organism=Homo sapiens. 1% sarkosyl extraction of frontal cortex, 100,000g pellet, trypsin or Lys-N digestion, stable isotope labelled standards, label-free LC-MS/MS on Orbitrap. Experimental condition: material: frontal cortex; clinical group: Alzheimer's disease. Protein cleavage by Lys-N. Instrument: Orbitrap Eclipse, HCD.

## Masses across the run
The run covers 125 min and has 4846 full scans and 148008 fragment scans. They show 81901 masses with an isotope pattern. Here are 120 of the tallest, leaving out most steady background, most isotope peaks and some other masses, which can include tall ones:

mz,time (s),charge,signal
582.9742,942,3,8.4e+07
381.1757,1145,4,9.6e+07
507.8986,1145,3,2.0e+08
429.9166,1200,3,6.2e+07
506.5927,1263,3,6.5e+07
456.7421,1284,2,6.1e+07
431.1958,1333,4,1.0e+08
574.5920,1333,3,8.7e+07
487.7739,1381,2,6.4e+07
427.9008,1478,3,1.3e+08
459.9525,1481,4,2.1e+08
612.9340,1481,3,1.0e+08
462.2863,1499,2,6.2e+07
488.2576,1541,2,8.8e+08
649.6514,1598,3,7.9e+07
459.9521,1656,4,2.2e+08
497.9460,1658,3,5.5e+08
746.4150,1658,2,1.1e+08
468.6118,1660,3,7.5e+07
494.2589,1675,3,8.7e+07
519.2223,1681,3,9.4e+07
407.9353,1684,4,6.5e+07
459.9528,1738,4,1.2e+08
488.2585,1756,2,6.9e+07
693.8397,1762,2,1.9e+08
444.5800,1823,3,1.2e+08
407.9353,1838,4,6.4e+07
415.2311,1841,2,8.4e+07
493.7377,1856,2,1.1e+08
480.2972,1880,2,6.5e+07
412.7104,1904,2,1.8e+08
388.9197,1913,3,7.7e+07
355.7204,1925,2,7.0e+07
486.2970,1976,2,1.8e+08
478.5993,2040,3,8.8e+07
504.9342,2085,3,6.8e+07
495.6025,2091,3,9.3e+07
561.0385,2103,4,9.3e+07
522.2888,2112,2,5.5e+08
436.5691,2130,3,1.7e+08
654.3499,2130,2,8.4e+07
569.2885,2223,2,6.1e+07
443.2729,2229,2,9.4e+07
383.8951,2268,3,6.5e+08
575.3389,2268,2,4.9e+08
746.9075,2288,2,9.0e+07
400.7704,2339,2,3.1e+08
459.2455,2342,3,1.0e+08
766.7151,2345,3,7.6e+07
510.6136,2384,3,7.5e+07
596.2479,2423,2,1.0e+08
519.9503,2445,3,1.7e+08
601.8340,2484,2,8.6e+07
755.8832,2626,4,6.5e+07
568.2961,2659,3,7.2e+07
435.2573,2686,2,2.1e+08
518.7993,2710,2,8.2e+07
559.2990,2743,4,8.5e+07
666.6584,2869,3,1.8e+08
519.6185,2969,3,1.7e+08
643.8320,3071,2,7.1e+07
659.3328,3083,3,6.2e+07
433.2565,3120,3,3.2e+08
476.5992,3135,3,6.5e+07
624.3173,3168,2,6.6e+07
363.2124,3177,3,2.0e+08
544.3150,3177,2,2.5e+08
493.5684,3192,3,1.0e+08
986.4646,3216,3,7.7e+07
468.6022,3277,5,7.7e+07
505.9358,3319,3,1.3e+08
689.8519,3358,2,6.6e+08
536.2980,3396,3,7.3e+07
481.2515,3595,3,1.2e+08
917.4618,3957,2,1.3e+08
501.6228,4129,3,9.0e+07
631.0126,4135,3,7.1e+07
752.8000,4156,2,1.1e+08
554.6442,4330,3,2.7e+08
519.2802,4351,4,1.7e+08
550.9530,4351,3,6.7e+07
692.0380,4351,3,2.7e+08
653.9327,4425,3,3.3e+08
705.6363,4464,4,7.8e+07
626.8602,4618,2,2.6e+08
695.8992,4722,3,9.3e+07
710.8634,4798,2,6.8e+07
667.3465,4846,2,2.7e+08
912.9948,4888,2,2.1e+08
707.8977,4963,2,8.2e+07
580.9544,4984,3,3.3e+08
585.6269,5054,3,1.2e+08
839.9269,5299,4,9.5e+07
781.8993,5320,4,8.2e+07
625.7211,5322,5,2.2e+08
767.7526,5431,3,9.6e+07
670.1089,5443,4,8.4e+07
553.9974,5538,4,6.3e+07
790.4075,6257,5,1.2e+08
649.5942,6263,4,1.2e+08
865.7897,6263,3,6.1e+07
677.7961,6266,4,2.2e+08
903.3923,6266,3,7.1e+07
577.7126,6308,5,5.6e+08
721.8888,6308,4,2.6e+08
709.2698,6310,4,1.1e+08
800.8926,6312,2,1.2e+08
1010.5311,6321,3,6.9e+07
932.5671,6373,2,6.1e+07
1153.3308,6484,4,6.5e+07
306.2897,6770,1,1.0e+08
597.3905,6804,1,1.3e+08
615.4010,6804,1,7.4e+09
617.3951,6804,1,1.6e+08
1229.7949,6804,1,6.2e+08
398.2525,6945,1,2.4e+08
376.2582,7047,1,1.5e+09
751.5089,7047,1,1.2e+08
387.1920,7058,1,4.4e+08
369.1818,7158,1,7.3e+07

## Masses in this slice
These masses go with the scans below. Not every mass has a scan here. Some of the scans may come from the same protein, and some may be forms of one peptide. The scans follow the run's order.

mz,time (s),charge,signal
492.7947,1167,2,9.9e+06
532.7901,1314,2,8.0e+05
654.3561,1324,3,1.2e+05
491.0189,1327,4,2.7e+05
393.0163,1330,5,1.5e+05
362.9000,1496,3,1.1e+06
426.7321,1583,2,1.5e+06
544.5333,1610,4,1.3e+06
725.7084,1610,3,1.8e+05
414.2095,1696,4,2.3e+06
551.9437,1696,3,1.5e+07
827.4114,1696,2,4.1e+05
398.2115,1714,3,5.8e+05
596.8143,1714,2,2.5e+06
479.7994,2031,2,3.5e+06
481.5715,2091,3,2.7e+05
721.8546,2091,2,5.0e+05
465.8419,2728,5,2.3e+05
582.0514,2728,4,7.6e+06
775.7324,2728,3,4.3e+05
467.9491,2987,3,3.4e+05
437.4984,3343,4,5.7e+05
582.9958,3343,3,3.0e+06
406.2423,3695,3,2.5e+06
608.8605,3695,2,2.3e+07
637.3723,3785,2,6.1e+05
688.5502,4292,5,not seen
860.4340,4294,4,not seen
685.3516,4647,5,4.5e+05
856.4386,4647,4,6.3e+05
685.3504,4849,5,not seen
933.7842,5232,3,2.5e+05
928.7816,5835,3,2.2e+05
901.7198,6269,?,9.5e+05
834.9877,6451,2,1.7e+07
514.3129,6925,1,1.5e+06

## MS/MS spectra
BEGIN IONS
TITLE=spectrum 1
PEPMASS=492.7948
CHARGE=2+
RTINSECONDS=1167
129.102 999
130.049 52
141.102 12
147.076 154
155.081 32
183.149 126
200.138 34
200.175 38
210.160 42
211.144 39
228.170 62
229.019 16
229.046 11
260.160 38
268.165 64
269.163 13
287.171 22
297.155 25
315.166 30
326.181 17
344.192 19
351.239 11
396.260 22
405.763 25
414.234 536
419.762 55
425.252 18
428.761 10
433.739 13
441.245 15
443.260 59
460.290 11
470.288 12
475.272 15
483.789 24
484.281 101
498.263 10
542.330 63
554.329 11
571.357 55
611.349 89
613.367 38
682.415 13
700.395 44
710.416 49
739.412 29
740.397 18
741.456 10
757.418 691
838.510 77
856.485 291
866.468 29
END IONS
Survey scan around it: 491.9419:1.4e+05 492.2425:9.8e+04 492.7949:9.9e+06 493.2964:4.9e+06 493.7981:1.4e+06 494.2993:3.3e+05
Peptide matches: {"KVGSAKPGLQ": 0.99}
Annotated peaks: 130.049 -> y1-NH3, 147.076 -> y1, 155.081 -> internal-PG, 200.138 -> internal-AK, 200.175 -> a2, 210.160 -> b2-H2O, 211.144 -> b2-NH3, 228.170 -> b2, 260.160 -> y2, 268.165 -> b3-NH3, 287.171 -> internal-SAK, 315.166 -> internal-VGSA, 344.192 -> internal-GSAK, 396.260 -> internal-KPGL, 414.234 -> y4, 419.762 -> b9 2+, 425.252 -> b5-H2O, 443.260 -> b5, 483.789 -> precursor-H2O 2+, 484.281 -> precursor-NH3 2+, 542.330 -> y5, 554.329 -> b6-NH3, 571.357 -> b6, 613.367 -> y6, 700.395 -> y7, 739.412 -> y8-H2O, 740.397 -> y8-NH3, 757.418 -> y8, 838.510 -> b9, 856.485 -> y9

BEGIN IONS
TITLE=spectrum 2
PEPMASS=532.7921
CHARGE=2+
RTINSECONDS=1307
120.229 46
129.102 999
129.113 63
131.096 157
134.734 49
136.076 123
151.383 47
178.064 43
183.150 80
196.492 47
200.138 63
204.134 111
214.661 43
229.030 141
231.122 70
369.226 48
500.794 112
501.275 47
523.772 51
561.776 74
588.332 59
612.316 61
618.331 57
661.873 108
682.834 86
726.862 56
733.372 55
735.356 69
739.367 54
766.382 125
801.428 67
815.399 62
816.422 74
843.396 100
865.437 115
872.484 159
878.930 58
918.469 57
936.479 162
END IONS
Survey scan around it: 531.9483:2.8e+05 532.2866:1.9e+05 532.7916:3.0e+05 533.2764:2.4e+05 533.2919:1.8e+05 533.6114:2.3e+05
Peptide matches: {"KAVSSQM(ox)IGK": 0.99}
Annotated peaks: 129.102 -> y1-H2O, 200.138 -> b2, 204.134 -> y2, 500.794 -> precursor-CH4SO 2+, 766.382 -> y7, 865.437 -> y8, 872.484 -> y9-CH4SO, 918.469 -> b9, 936.479 -> y9

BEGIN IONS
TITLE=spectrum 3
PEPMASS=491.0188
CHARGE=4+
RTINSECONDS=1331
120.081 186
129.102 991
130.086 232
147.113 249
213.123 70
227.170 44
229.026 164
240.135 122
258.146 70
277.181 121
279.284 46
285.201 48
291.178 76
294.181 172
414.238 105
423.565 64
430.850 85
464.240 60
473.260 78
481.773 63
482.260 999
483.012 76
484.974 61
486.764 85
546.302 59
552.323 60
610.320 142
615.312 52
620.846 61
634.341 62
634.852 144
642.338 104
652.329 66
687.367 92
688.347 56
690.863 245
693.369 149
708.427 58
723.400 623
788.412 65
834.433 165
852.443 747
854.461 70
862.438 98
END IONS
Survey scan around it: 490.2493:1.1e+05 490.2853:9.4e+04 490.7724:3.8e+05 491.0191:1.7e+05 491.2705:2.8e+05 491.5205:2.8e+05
Peptide matches: {"KRQPAPPREAHFVRTNG": 0.90}
Annotated peaks: 120.081 -> imm. F, 285.201 -> b2, 291.178 -> b5 2+, 423.565 -> b11 3+, 486.764 -> precursor-NH3 4+, 546.302 -> y5, 634.852 -> b11 2+, 642.338 -> y11 2+, 690.863 -> y12 2+, 693.369 -> y6

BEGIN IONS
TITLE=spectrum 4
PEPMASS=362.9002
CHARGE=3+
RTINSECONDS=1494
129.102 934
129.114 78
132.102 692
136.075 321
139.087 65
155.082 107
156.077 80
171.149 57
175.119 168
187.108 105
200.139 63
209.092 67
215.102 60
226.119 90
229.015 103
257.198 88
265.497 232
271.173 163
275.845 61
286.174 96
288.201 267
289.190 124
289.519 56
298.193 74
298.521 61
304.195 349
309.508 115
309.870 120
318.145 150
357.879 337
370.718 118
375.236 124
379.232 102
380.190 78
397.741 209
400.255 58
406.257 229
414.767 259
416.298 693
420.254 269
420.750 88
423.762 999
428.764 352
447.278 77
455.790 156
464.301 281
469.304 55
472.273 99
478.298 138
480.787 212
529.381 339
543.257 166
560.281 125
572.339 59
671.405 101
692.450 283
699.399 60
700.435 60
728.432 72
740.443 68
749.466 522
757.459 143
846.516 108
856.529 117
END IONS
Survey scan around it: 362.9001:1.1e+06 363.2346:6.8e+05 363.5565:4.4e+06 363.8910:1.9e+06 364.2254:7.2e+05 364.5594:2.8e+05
Peptide matches: {"KKLGSKDVVI": 0.90}
Annotated peaks: 129.102 -> b2 2+, 132.102 -> y1, 257.198 -> b2, 370.718 -> b7-NH3 2+, 379.232 -> b7 2+, 420.254 -> b8-NH3 2+, 428.764 -> b8 2+, 469.304 -> b9-H2O 2+, 478.298 -> b9 2+, 699.399 -> y7-H2O, 740.443 -> b7-NH3, 757.459 -> b7, 856.529 -> b8
Likely also present: KNPGYIKLR (3+, m/z 363.56): 175.119 -> y1, 288.201 -> y2, 416.298 -> y3, 529.381 -> y4, 560.281 -> b5, 692.450 -> y5, 749.466 -> y6, 846.516 -> y7

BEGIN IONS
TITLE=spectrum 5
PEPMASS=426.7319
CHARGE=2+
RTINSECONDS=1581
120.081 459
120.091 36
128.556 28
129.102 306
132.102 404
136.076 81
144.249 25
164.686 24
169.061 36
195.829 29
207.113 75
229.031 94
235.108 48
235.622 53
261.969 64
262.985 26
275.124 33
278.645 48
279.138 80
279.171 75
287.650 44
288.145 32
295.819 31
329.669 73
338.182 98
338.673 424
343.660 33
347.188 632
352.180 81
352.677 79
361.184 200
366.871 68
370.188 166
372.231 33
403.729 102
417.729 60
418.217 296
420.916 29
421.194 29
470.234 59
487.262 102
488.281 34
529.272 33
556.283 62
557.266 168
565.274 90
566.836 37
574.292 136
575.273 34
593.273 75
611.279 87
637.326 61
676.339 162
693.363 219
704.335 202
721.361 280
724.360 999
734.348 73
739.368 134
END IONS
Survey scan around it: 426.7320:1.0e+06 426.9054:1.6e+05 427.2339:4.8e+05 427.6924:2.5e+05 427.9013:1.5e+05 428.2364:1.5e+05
Peptide matches: {"KSRDSFL": 0.90}
Annotated peaks: 120.081 -> imm. F, 132.102 -> y1, 207.113 -> internal-SF-CO, 235.108 -> internal-SF, 235.622 -> b4-NH3 2+, 278.645 -> b5-H2O 2+, 279.138 -> b5-NH3 2+, 279.171 -> y2, 287.650 -> b5 2+, 352.180 -> b6-H2O 2+, 361.184 -> b6 2+, 372.231 -> b3, 417.729 -> precursor-H2O 2+, 418.217 -> precursor-NH3 2+, 470.234 -> b4-NH3, 487.262 -> b4, 556.283 -> b5-H2O, 557.266 -> b5-NH3, 574.292 -> b5, 637.326 -> y5, 693.363 -> a6, 704.335 -> b6-NH3, 721.361 -> b6, 724.360 -> y6

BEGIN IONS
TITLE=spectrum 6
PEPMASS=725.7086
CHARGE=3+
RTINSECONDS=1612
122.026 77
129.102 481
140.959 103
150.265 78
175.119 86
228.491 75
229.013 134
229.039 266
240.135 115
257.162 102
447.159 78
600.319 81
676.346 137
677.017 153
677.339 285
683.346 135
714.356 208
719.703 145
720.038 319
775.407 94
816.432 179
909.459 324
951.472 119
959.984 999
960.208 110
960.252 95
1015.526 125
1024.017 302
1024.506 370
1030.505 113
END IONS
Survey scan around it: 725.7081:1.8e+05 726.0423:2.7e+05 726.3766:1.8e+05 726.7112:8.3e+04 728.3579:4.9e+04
Peptide matches: {"KQTGEKGRIC(cam)NQVLVC(cam)ER": 0.90}
Annotated peaks: 175.119 -> y1, 240.135 -> b2-NH3, 257.162 -> b2, 447.159 -> y3-NH3, 676.346 -> y5, 719.703 -> precursor-H2O 3+, 720.038 -> precursor-NH3 3+, 775.407 -> y6, 816.432 -> y13 2+, 909.459 -> y15 2+, 951.472 -> y16-NH3 2+, 959.984 -> y16 2+, 1024.017 -> y17 2+

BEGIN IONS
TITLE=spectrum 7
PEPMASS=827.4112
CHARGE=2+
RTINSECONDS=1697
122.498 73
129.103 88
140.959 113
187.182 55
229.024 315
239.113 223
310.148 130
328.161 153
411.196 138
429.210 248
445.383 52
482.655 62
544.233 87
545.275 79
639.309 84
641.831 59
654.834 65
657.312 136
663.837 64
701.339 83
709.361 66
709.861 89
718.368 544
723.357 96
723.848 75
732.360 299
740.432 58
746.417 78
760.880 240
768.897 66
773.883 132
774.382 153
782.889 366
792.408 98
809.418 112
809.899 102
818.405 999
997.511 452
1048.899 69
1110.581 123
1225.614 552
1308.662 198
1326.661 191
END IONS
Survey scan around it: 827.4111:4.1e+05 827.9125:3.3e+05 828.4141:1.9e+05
Peptide matches: {"KGERQSPVDIDTHTA": 0.90}
Annotated peaks: 239.113 -> internal-TH, 310.148 -> y3-H2O, 328.161 -> y3, 411.196 -> y4-H2O, 429.210 -> y4, 544.233 -> y5, 639.309 -> y6-H2O, 654.834 -> b12-H2O 2+, 657.312 -> y6, 663.837 -> b12 2+, 723.357 -> b13-H2O 2+, 723.848 -> b13-NH3 2+, 732.360 -> b13 2+, 773.883 -> b14-H2O 2+, 774.382 -> b14-NH3 2+, 782.889 -> b14 2+, 818.405 -> precursor-H2O 2+, 997.511 -> b9, 1110.581 -> b10, 1225.614 -> b11, 1308.662 -> b12-H2O, 1326.661 -> b12

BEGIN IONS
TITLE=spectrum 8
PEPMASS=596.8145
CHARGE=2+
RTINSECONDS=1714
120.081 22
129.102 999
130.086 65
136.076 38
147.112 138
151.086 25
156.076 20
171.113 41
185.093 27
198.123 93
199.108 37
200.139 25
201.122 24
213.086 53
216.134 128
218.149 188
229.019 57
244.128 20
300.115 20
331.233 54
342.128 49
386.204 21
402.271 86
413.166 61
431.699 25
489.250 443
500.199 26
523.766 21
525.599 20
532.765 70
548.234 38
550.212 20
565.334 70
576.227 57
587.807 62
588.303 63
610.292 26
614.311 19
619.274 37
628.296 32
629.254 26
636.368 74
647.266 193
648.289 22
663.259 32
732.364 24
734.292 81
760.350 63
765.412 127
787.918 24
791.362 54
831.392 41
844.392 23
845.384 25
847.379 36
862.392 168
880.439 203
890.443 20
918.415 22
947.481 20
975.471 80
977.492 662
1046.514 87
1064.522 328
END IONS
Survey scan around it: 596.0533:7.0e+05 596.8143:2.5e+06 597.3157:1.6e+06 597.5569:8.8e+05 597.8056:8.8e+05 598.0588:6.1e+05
Peptide matches: {"KSPDEAYAIAK": 0.99}
Annotated peaks: 129.102 -> y1-H2O, 130.086 -> y1-NH3, 136.076 -> imm. Y, 147.112 -> y1, 185.093 -> internal-SP, 198.123 -> b2-H2O, 199.108 -> b2-NH3, 200.139 -> y2-H2O, 201.122 -> y2-NH3, 213.086 -> internal-PD, 216.134 -> b2, 218.149 -> y2, 331.233 -> y3, 342.128 -> internal-PDE, 402.271 -> y4, 413.166 -> internal-PDEA, 431.699 -> b8 2+, 489.250 -> y9 2+, 523.766 -> b10 2+, 532.765 -> y10 2+, 565.334 -> y5, 576.227 -> internal-PDEAY, 587.807 -> precursor-H2O 2+, 588.303 -> precursor-NH3 2+, 628.296 -> b6, 636.368 -> y6, 647.266 -> internal-PDEAYA, 765.412 -> y7, 791.362 -> b7, 862.392 -> b8, 880.439 -> y8, 947.481 -> a9, 975.471 -> b9, 977.492 -> y9, 1046.514 -> b10, 1064.522 -> y10

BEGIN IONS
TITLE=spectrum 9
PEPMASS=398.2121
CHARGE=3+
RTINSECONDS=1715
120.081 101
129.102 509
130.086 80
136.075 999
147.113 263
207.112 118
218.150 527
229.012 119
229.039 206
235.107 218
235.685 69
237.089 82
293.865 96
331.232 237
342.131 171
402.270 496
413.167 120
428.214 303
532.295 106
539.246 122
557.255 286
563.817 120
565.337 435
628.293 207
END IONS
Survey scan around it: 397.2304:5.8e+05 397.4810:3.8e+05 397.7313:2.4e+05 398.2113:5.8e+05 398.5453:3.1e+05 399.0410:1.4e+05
The same neutral mass as scan 8, in a different charge state and at about the same time. The peaks in common include that scan's b6, y1, y2, y3, y4 and y5.
Peptide matches: {"KSPDEAYAIAK": 0.99}
Annotated peaks: 129.102 -> y1-H2O, 130.086 -> y1-NH3, 136.075 -> imm. Y, 147.113 -> y1, 207.112 -> internal-AY-CO, 218.150 -> y2, 235.107 -> internal-AY, 331.232 -> y3, 342.131 -> internal-PDE, 402.270 -> y4, 413.167 -> internal-PDEA, 428.214 -> b4, 539.246 -> b5-H2O, 557.255 -> b5, 565.337 -> y5, 628.293 -> b6

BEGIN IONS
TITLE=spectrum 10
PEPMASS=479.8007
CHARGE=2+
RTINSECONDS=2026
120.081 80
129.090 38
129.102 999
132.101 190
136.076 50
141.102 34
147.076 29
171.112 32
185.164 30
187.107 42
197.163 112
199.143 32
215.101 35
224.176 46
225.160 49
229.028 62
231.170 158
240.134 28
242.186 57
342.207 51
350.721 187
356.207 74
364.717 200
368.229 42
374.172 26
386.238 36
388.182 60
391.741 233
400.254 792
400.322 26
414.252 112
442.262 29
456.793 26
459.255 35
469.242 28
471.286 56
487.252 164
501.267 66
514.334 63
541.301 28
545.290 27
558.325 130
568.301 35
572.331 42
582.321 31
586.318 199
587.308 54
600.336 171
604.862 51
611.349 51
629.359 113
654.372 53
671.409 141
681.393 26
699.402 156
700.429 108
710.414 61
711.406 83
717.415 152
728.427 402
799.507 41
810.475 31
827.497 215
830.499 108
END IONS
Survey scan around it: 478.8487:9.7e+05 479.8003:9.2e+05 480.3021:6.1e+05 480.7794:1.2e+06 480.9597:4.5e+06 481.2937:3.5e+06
Against scan 4, the neutral mass is about 128.09 Da lighter. Recurring here: that scan's y1. Moved by the same mass, divided by the ion's charge: that scan's b7 to 629.359 (b6 here), b8 to 728.427 (b7 here), b8 2+ to 364.717 (b7 2+ here), b9 2+ to 414.252 (b8 2+ here).
Peptide matches: {"KLGSKDVVI": 0.99}
Annotated peaks: 132.101 -> y1, 224.176 -> b2-H2O, 225.160 -> b2-NH3, 231.170 -> y2, 242.186 -> b2, 356.207 -> b7-NH3 2+, 364.717 -> b7 2+, 368.229 -> b4-H2O, 386.238 -> b4, 388.182 -> internal-GSKD, 414.252 -> b8 2+, 442.262 -> internal-KDVV, 471.286 -> precursor-NH3 2+, 514.334 -> b5, 611.349 -> b6-H2O, 629.359 -> b6, 699.402 -> y7-H2O, 700.429 -> a7, 710.414 -> b7-H2O, 711.406 -> b7-NH3, 717.415 -> y7, 728.427 -> b7, 799.507 -> a8, 810.475 -> b8-NH3, 827.497 -> b8, 830.499 -> y8

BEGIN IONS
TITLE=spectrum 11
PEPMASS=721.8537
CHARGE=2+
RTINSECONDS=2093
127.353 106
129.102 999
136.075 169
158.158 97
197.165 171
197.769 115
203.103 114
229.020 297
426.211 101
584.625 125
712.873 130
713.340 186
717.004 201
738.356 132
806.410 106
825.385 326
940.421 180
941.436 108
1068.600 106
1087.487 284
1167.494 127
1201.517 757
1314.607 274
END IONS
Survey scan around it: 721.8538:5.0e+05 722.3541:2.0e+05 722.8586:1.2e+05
Peptide matches: {"KINFDSNSAYRQ": 0.99}
Annotated peaks: 136.075 -> imm. Y, 713.340 -> precursor-NH3 2+, 738.356 -> y6, 825.385 -> y7, 940.421 -> y8, 1087.487 -> y9, 1201.517 -> y10, 1314.607 -> y11

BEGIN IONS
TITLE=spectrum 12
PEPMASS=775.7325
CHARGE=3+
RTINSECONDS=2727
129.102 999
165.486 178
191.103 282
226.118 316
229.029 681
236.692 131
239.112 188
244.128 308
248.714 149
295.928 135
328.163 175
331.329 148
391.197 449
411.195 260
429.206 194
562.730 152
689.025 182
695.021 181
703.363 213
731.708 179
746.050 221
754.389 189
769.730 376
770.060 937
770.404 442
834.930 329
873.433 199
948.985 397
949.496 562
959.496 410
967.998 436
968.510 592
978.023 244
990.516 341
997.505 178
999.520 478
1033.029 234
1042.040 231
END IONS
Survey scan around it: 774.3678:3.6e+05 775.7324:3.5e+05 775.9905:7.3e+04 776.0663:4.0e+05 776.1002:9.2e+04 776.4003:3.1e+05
Compared with scan 7, the neutral mass is about 671.37 Da heavier. The peaks in common include that scan's y3 and y4. Shifted by that mass, divided by the ion's charge: scan 7's b12 2+ to 999.520 (b18 2+ here).
Peptide matches: {"KDFPIAKGERQSPVDIDTHTA": 0.90}
Annotated peaks: 191.103 -> y2, 226.118 -> b2-H2O, 239.112 -> internal-TH, 244.128 -> b2, 328.163 -> y3, 391.197 -> b3, 411.195 -> y4-H2O, 429.206 -> y4, 769.730 -> precursor-H2O 3+, 770.060 -> precursor-NH3 3+, 834.930 -> b15 2+, 948.985 -> b17 2+, 959.496 -> y18-NH3 2+, 967.998 -> y18 2+, 968.510 -> b9-H2O, 990.516 -> b18-H2O 2+, 999.520 -> b18 2+, 1033.029 -> y19-NH3 2+

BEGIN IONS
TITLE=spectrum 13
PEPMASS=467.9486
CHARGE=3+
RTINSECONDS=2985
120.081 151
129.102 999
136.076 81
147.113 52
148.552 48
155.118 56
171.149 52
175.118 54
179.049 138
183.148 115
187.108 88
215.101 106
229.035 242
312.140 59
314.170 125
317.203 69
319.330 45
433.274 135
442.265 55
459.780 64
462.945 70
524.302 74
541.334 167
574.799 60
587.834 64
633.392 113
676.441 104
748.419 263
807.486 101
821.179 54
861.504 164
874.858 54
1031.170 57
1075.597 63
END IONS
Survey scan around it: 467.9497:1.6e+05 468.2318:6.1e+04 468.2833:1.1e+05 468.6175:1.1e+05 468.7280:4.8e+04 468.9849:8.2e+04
Peptide matches: {"KVVDVLDSIKTKG": 0.99}
Annotated peaks: 155.118 -> b3-H2O 2+, 187.108 -> y2-NH3, 314.170 -> internal-VVD, 317.203 -> y6 2+, 433.274 -> y4, 442.265 -> b4, 524.302 -> b5-NH3, 541.334 -> b5, 587.834 -> y11 2+, 633.392 -> y6, 748.419 -> y7, 861.504 -> y8, 1075.597 -> y10

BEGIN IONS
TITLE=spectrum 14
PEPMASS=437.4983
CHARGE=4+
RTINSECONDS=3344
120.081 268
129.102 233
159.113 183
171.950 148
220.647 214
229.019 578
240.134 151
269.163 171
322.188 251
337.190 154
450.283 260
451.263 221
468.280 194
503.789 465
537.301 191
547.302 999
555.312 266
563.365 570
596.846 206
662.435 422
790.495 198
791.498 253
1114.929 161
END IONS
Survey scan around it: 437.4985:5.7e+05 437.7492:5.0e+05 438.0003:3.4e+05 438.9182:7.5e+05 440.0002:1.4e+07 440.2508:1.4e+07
Peptide matches: {"KEPISVSSEQVLKFR": 0.99}
Annotated peaks: 120.081 -> imm. F, 240.134 -> b2-H2O, 322.188 -> y2, 337.190 -> b3-H2O, 450.283 -> y3, 451.263 -> b4-NH3, 468.280 -> b4, 503.789 -> y8 2+, 537.301 -> b5-H2O, 547.302 -> y9 2+, 555.312 -> b5, 563.365 -> y4, 596.846 -> y10 2+, 662.435 -> y5, 790.495 -> y6

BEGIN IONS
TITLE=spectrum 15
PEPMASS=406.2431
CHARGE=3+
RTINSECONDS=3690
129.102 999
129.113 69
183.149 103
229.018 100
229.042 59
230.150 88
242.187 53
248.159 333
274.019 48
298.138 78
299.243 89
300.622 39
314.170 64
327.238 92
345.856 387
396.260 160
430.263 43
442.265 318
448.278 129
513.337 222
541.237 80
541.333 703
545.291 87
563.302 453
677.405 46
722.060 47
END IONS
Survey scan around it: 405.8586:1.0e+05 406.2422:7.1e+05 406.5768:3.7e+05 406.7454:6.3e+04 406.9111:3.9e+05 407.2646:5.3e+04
Compared with scan 13, this peptide measures about 185.12 Da lighter. Recurring here: that scan's b4 and b5. Moved by the same mass: scan 13's y4 to 248.159 (y2 here), y6 to 448.278 (y4 here), y7 to 563.302 (y5 here).
Peptide matches: {"KVVDVLDSIKT": 0.99}
Annotated peaks: 230.150 -> y2-H2O, 242.187 -> internal-IK, 248.159 -> y2, 299.243 -> a3, 314.170 -> internal-VVD, 327.238 -> b3, 430.263 -> y4-H2O, 442.265 -> b4, 448.278 -> y4, 513.337 -> a5, 541.333 -> b5, 545.291 -> y5-H2O, 563.302 -> y5

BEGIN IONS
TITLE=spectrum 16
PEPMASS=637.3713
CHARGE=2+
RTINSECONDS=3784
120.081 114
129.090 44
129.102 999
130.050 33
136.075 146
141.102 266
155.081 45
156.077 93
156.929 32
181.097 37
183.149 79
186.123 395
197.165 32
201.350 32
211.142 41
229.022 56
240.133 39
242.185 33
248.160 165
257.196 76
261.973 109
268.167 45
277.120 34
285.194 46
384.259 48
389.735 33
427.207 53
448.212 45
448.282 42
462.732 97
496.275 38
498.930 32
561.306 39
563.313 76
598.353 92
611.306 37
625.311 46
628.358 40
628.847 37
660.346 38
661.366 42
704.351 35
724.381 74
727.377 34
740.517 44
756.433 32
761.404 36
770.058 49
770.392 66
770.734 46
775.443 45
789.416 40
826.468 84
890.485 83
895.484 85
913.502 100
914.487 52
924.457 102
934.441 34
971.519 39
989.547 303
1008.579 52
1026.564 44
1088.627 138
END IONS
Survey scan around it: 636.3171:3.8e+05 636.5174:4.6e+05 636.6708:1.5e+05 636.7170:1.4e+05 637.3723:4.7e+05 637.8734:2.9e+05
Against scan 15, this peptide measures about 57.02 Da heavier. Shared peaks include that scan's y2, y4 and y5. Shifted by that mass: scan 15's b3 to 384.259, b5 to 598.353.
Peptide matches: {"(cam)-KVVDVLDSIKT": 0.65, "K(cam)VVDVLDSIKT": 0.25}
Positional isomers that this scan does not fully resolve.
Annotated peaks for the leading candidate: 186.123 -> b1, 248.160 -> y2, 257.196 -> a2, 268.167 -> b2-NH3, 285.194 -> b2, 384.259 -> b3, 448.282 -> y4, 563.313 -> y5, 598.353 -> b5, 628.358 -> precursor-H2O 2+, 628.847 -> precursor-NH3 2+, 775.443 -> y7, 826.468 -> b7, 890.485 -> y8, 895.484 -> b8-H2O, 913.502 -> b8, 989.547 -> y9, 1008.579 -> b9-H2O, 1026.564 -> b9, 1088.627 -> y10

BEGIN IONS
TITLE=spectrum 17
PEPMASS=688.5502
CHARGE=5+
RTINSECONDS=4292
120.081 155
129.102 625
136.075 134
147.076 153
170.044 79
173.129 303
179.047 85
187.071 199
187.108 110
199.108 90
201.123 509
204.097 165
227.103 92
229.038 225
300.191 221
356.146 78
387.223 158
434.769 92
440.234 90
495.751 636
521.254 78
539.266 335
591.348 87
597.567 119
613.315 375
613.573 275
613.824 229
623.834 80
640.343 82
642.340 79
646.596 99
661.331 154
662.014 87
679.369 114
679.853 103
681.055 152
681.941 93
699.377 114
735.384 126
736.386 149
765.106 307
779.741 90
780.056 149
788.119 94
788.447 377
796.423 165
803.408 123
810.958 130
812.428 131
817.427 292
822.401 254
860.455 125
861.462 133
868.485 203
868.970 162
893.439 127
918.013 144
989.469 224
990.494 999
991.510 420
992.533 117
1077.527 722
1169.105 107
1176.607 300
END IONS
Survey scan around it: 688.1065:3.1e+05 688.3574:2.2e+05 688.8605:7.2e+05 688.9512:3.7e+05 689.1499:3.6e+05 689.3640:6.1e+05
Peptide matches: {"KLNFNGEGEPEELM(ox)VDNWRPAQPLKNRQI": 0.90}
Annotated peaks: 120.081 -> imm. F, 434.769 -> y7 2+, 803.408 -> b7, 810.958 -> y13 2+, 817.427 -> y20 3+, 860.455 -> y21 3+, 868.485 -> y14 2+, 918.013 -> y15 2+, 989.469 -> b9, 991.510 -> y16 2+

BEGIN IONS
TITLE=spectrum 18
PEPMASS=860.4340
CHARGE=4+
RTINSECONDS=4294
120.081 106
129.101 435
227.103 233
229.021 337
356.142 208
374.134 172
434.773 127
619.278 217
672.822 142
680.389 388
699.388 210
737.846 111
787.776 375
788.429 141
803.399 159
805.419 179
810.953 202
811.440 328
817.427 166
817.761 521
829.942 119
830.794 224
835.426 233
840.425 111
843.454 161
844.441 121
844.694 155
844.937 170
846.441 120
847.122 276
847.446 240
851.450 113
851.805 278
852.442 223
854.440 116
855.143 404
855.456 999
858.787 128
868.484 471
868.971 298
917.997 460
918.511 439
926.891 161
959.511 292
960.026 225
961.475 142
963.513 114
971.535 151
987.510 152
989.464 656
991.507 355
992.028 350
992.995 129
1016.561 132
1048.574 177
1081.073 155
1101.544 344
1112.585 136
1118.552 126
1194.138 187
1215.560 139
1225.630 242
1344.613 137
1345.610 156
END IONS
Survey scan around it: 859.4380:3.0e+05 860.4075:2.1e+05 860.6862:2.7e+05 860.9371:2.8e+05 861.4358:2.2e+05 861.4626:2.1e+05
Same neutral mass as scan 17, in a different charge state and at about the same time. Recurring here: that scan's b7, b9, y7 2+, y13 2+, y14 2+, y15 2+, y16 2+ and y20 3+.
Peptide matches: {"KLNFNGEGEPEELM(ox)VDNWRPAQPLKNRQI": 0.90}
Annotated peaks: 120.081 -> imm. F, 356.142 -> internal-EPE, 434.773 -> y7 2+, 803.399 -> b7, 810.953 -> y13 2+, 817.427 -> y20 3+, 868.484 -> y14 2+, 917.997 -> y15 2+, 961.475 -> a9, 989.464 -> b9, 991.507 -> y16 2+, 1112.585 -> y18 2+, 1215.560 -> b11, 1225.630 -> y20 2+, 1344.613 -> b12, 1345.610 -> b12 isotope

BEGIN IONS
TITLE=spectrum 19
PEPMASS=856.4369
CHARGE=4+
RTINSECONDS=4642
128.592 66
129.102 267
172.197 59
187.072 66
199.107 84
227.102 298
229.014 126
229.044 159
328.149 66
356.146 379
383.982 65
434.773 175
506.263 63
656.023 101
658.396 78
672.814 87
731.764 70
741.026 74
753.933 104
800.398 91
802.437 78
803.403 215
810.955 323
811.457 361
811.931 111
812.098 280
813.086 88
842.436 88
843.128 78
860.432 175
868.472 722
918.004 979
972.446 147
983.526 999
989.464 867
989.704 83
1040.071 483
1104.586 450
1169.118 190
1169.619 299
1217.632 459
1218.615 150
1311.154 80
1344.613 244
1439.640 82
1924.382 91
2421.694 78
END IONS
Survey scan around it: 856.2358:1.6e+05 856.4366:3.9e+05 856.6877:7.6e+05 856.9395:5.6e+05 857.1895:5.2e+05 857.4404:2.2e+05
Compared with scan 18, this peptide measures about 15.99 Da lighter. Shared peaks include scan 18's b7, b9, b12, y7 2+, y13 2+, y14 2+ and y15 2+. Shifted by that mass, divided by the ion's charge: that scan's y16 2+ to 983.526, y18 2+ to 1104.586, y20 2+ to 1217.632, y20 3+ to 812.098.
Peptide matches: {"KLNFNGEGEPEELMVDNWRPAQPLKNRQI": 0.90}
Annotated peaks: 187.072 -> internal-GE, 199.107 -> internal-EP-CO, 227.102 -> internal-EP, 356.146 -> internal-EPE, 434.773 -> y7 2+, 656.023 -> y16 3+, 658.396 -> y5, 672.814 -> b12 2+, 753.933 -> y12 2+, 802.437 -> y13-NH3 2+, 803.403 -> b7, 810.955 -> y13 2+, 811.457 -> y13 2+ isotope, 812.098 -> y20 3+, 860.432 -> b8, 868.472 -> y14 2+, 918.004 -> y15 2+, 972.446 -> b9-NH3, 983.526 -> y16 2+, 989.464 -> b9, 1040.071 -> y17 2+, 1104.586 -> y18 2+, 1169.118 -> y19 2+, 1169.619 -> y19 2+ isotope, 1217.632 -> y20 2+, 1344.613 -> b12

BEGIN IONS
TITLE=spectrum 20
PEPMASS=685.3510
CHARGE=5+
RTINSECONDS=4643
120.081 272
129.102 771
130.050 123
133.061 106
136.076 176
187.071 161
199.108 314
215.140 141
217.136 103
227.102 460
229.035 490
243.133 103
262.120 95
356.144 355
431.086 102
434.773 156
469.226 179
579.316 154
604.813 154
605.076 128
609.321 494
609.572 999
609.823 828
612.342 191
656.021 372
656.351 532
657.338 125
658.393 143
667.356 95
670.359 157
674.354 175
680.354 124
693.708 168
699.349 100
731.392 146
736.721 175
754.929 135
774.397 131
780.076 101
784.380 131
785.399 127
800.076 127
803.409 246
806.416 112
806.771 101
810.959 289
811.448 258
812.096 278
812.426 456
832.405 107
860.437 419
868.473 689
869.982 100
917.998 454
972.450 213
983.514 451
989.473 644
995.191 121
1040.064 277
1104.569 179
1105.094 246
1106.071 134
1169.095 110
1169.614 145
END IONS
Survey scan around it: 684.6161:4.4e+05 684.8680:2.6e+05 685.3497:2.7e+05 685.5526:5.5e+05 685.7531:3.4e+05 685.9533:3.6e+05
Same neutral mass as scan 19, at another charge and at about the same time. The peaks in common include that scan's y14 2+, y15 2+, y16 2+, y16 3+, y17 2+, y18 2+, y19 2+ and y20 3+.
Peptide matches: {"KLNFNGEGEPEELMVDNWRPAQPLKNRQI": 0.90}
Annotated peaks: 120.081 -> imm. F, 187.071 -> internal-GE, 199.108 -> internal-EP-CO, 227.102 -> internal-EP, 243.133 -> y2-NH3, 262.120 -> internal-NF, 356.144 -> internal-EPE, 434.773 -> y7 2+, 469.226 -> internal-PEEL, 579.316 -> y14 3+, 612.342 -> y15 3+, 656.021 -> y16 3+, 656.351 -> b6-H2O, 657.338 -> b6-NH3, 658.393 -> y5, 674.354 -> b6, 693.708 -> y17 3+, 736.721 -> y18 3+, 785.399 -> b7-H2O, 803.409 -> b7, 810.959 -> y13 2+, 812.096 -> y20 3+, 812.426 -> y20 3+ isotope, 860.437 -> b8, 868.473 -> y14 2+, 917.998 -> y15 2+, 972.450 -> b9-NH3, 983.514 -> y16 2+, 989.473 -> b9, 1040.064 -> y17 2+, 1104.569 -> y18 2+, 1169.095 -> y19 2+

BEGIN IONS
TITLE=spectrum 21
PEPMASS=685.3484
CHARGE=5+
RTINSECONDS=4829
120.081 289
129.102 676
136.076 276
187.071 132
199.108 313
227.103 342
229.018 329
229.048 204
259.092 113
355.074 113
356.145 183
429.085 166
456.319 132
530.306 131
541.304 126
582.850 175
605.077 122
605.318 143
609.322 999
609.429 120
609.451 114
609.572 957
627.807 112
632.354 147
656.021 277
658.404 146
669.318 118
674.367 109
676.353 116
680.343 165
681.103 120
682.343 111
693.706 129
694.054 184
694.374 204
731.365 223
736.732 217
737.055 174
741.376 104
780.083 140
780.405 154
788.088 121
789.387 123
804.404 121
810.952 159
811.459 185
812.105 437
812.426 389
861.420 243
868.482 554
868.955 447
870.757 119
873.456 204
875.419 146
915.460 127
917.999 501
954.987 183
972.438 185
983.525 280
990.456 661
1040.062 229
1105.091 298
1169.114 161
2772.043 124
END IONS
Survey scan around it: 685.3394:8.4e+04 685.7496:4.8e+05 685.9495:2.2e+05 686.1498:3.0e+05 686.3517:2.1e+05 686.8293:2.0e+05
The same neutral mass as scan 19, at another charge, but 3 min later. Shared peaks include that scan's y13 2+, y14 2+, y15 2+, y16 2+, y16 3+, y17 2+, y19 2+ and y20 3+.
Peptide matches: {"KLNFNGEGEPEELMVDNWRPAQPLKNRQI": 0.90}
Annotated peaks: 120.081 -> imm. F, 356.145 -> internal-EPE, 530.306 -> y4, 582.850 -> y10 2+, 656.021 -> y16 3+, 658.404 -> y5, 674.367 -> b6, 693.706 -> y17 3+, 736.732 -> y18 3+, 810.952 -> y13 2+, 811.459 -> y13 2+ isotope, 812.105 -> y20 3+, 868.482 -> y14 2+, 917.999 -> y15 2+, 972.438 -> b9-NH3, 983.525 -> y16 2+, 1040.062 -> y17 2+, 1169.114 -> y19 2+

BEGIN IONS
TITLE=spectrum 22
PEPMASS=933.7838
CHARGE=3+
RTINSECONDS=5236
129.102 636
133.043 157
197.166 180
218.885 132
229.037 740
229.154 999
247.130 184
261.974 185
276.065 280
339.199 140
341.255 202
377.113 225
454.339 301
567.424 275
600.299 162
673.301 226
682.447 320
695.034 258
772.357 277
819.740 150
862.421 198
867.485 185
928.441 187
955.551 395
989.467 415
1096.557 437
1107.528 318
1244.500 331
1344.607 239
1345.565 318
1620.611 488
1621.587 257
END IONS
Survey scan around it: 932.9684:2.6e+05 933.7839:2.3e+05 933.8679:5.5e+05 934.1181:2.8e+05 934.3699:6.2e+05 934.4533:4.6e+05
Peptide matches: {"KLNFNGEGEPEELM(ox)VDNWRPAQPL": 0.60}
Annotated peaks: 229.154 -> y2, 339.199 -> b3-NH3, 867.485 -> y7, 989.467 -> b9, 1096.557 -> y9, 1344.607 -> b12

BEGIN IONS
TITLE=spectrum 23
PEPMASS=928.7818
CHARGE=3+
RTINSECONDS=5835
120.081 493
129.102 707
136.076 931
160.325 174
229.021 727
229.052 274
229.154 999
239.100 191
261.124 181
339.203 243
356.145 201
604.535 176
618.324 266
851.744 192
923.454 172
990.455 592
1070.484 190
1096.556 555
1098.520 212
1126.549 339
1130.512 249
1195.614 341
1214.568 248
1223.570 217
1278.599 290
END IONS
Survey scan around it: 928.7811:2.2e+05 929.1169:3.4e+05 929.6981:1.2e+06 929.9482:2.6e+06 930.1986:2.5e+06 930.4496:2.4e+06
Peptide matches: {"KLNFN(deam)GEGEPEELMVDNWRPAQPL": 0.85}
Annotated peaks: 120.081 -> imm. F, 229.154 -> y2, 339.203 -> b3-NH3, 356.145 -> internal-EPE, 618.324 -> b5, 990.455 -> b9, 1070.484 -> b10-NH3, 1096.556 -> y9, 1130.512 -> b19 2+, 1195.614 -> y10, 1214.568 -> b21 2+, 1278.599 -> b22 2+

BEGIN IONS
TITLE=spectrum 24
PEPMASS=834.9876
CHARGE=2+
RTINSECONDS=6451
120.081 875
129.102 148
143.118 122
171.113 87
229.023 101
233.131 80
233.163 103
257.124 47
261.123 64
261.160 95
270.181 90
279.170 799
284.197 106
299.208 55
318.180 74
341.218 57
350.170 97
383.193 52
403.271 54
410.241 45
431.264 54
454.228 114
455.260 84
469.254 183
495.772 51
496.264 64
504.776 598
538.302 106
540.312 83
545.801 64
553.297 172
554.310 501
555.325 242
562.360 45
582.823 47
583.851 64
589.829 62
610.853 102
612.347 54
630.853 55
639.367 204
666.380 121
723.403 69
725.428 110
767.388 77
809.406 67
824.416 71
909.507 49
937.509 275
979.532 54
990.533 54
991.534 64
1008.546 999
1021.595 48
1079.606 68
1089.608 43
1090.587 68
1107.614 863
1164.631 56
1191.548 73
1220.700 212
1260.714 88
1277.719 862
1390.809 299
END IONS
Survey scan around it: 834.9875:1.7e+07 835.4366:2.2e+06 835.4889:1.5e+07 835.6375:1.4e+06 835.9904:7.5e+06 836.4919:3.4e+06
Peptide matches: {"KAVQQPDGLAVLGIFL": 0.99}
Annotated peaks: 120.081 -> imm. F, 143.118 -> internal-AV-CO, 171.113 -> internal-AV, 257.124 -> internal-QQ, 261.160 -> y2-H2O, 270.181 -> internal-VLG, 279.170 -> y2, 284.197 -> internal-LAV, 299.208 -> b3, 318.180 -> internal-GIF, 341.218 -> internal-GLAV, 383.193 -> internal-PDGL, 410.241 -> b4-NH3, 431.264 -> y4-H2O, 454.228 -> internal-PDGLA, 469.254 -> b9 2+, 495.772 -> b10-H2O 2+, 496.264 -> b10-NH3 2+, 504.776 -> b10 2+, 538.302 -> b5-NH3, 545.801 -> b11-NH3 2+, 553.297 -> internal-PDGLAV, 554.310 -> b11 2+, 555.325 -> b5, 562.360 -> y5, 610.853 -> b12 2+, 630.853 -> b13-NH3 2+, 639.367 -> b13 2+, 937.509 -> b9, 990.533 -> b10-H2O, 991.534 -> b10-H2O isotope, 1008.546 -> b10, 1089.608 -> b11-H2O, 1090.587 -> b11-NH3, 1107.614 -> b11, 1220.700 -> b12, 1277.719 -> b13, 1390.809 -> b14

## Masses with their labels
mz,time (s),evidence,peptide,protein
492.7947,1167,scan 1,KVGSAKPGLQ,CA2
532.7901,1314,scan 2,KAVSSQM(ox)IGK,SUCLA2
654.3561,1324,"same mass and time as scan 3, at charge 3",KRQPAPPREAHFVRTNG,RPL21
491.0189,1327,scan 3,KRQPAPPREAHFVRTNG,RPL21
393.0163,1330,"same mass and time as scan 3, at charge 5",KRQPAPPREAHFVRTNG,RPL21
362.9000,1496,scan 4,KKLGSKDVVI,SUCLA2
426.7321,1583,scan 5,KSRDSFL,RPL21
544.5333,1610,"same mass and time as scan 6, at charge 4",KQTGEKGRIC(cam)NQVLVC(cam)ER,SUCLA2
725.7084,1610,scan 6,KQTGEKGRIC(cam)NQVLVC(cam)ER,SUCLA2
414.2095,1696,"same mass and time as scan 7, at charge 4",KGERQSPVDIDTHTA,CA2
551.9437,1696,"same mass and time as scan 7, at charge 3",KGERQSPVDIDTHTA,CA2
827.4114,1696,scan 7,KGERQSPVDIDTHTA,CA2
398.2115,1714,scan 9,KSPDEAYAIAK,SUCLA2
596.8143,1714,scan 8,KSPDEAYAIAK,SUCLA2
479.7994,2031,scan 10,KLGSKDVVI,SUCLA2
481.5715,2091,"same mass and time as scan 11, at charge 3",KINFDSNSAYRQ,SUCLA2
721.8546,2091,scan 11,KINFDSNSAYRQ,SUCLA2
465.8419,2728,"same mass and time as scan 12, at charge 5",KDFPIAKGERQSPVDIDTHTA,CA2
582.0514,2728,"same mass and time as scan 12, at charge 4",KDFPIAKGERQSPVDIDTHTA,CA2
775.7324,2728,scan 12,KDFPIAKGERQSPVDIDTHTA,CA2
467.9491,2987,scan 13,KVVDVLDSIKTKG,CA2
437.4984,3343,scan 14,KEPISVSSEQVLKFR,CA2
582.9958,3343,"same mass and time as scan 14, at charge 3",KEPISVSSEQVLKFR,CA2
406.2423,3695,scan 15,KVVDVLDSIKT,CA2
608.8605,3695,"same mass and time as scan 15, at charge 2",KVVDVLDSIKT,CA2
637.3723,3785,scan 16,(cam)-KVVDVLDSIKT (site uncertain),CA2
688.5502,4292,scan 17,KLNFNGEGEPEELM(ox)VDNWRPAQPLKNRQI,CA2
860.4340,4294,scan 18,KLNFNGEGEPEELM(ox)VDNWRPAQPLKNRQI,CA2
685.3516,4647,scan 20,KLNFNGEGEPEELMVDNWRPAQPLKNRQI,CA2
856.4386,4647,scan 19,KLNFNGEGEPEELMVDNWRPAQPLKNRQI,CA2
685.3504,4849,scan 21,KLNFNGEGEPEELMVDNWRPAQPLKNRQI,CA2
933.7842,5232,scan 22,KLNFNGEGEPEELM(ox)VDNWRPAQPL (uncertain),"CA2, if the peptide is right"
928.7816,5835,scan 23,KLNFN(deam)GEGEPEELMVDNWRPAQPL,CA2
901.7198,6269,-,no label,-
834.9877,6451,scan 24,KAVQQPDGLAVLGIFL,CA2
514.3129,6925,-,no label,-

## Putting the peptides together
- Scans 1, 7, 12, 13, 14, 15, 16, 17, 18, 19, 20, 21, 23 and 24: 9 peptides of Carbonic anhydrase 2 (CA2, P00918). These scans cover residues 18-38, 132-170 and 212-255 of its 260 residues. Scan 22 may belong here too.
- Scans 2, 4, 6, 8, 9, 10 and 11: 6 peptides of Succinate--CoA ligase [ADP-forming] subunit beta, mitochondrial (SUCLA2, Q9P2R7). These scans cover residues 78-97, 129-138, 143-160 and 274-285 of its 463 residues.
- Scans 3 and 5: 2 peptides of Large ribosomal subunit protein eL21 (RPL21, P46778). These scans cover residues 100-106 and 129-145 of its 160 residues.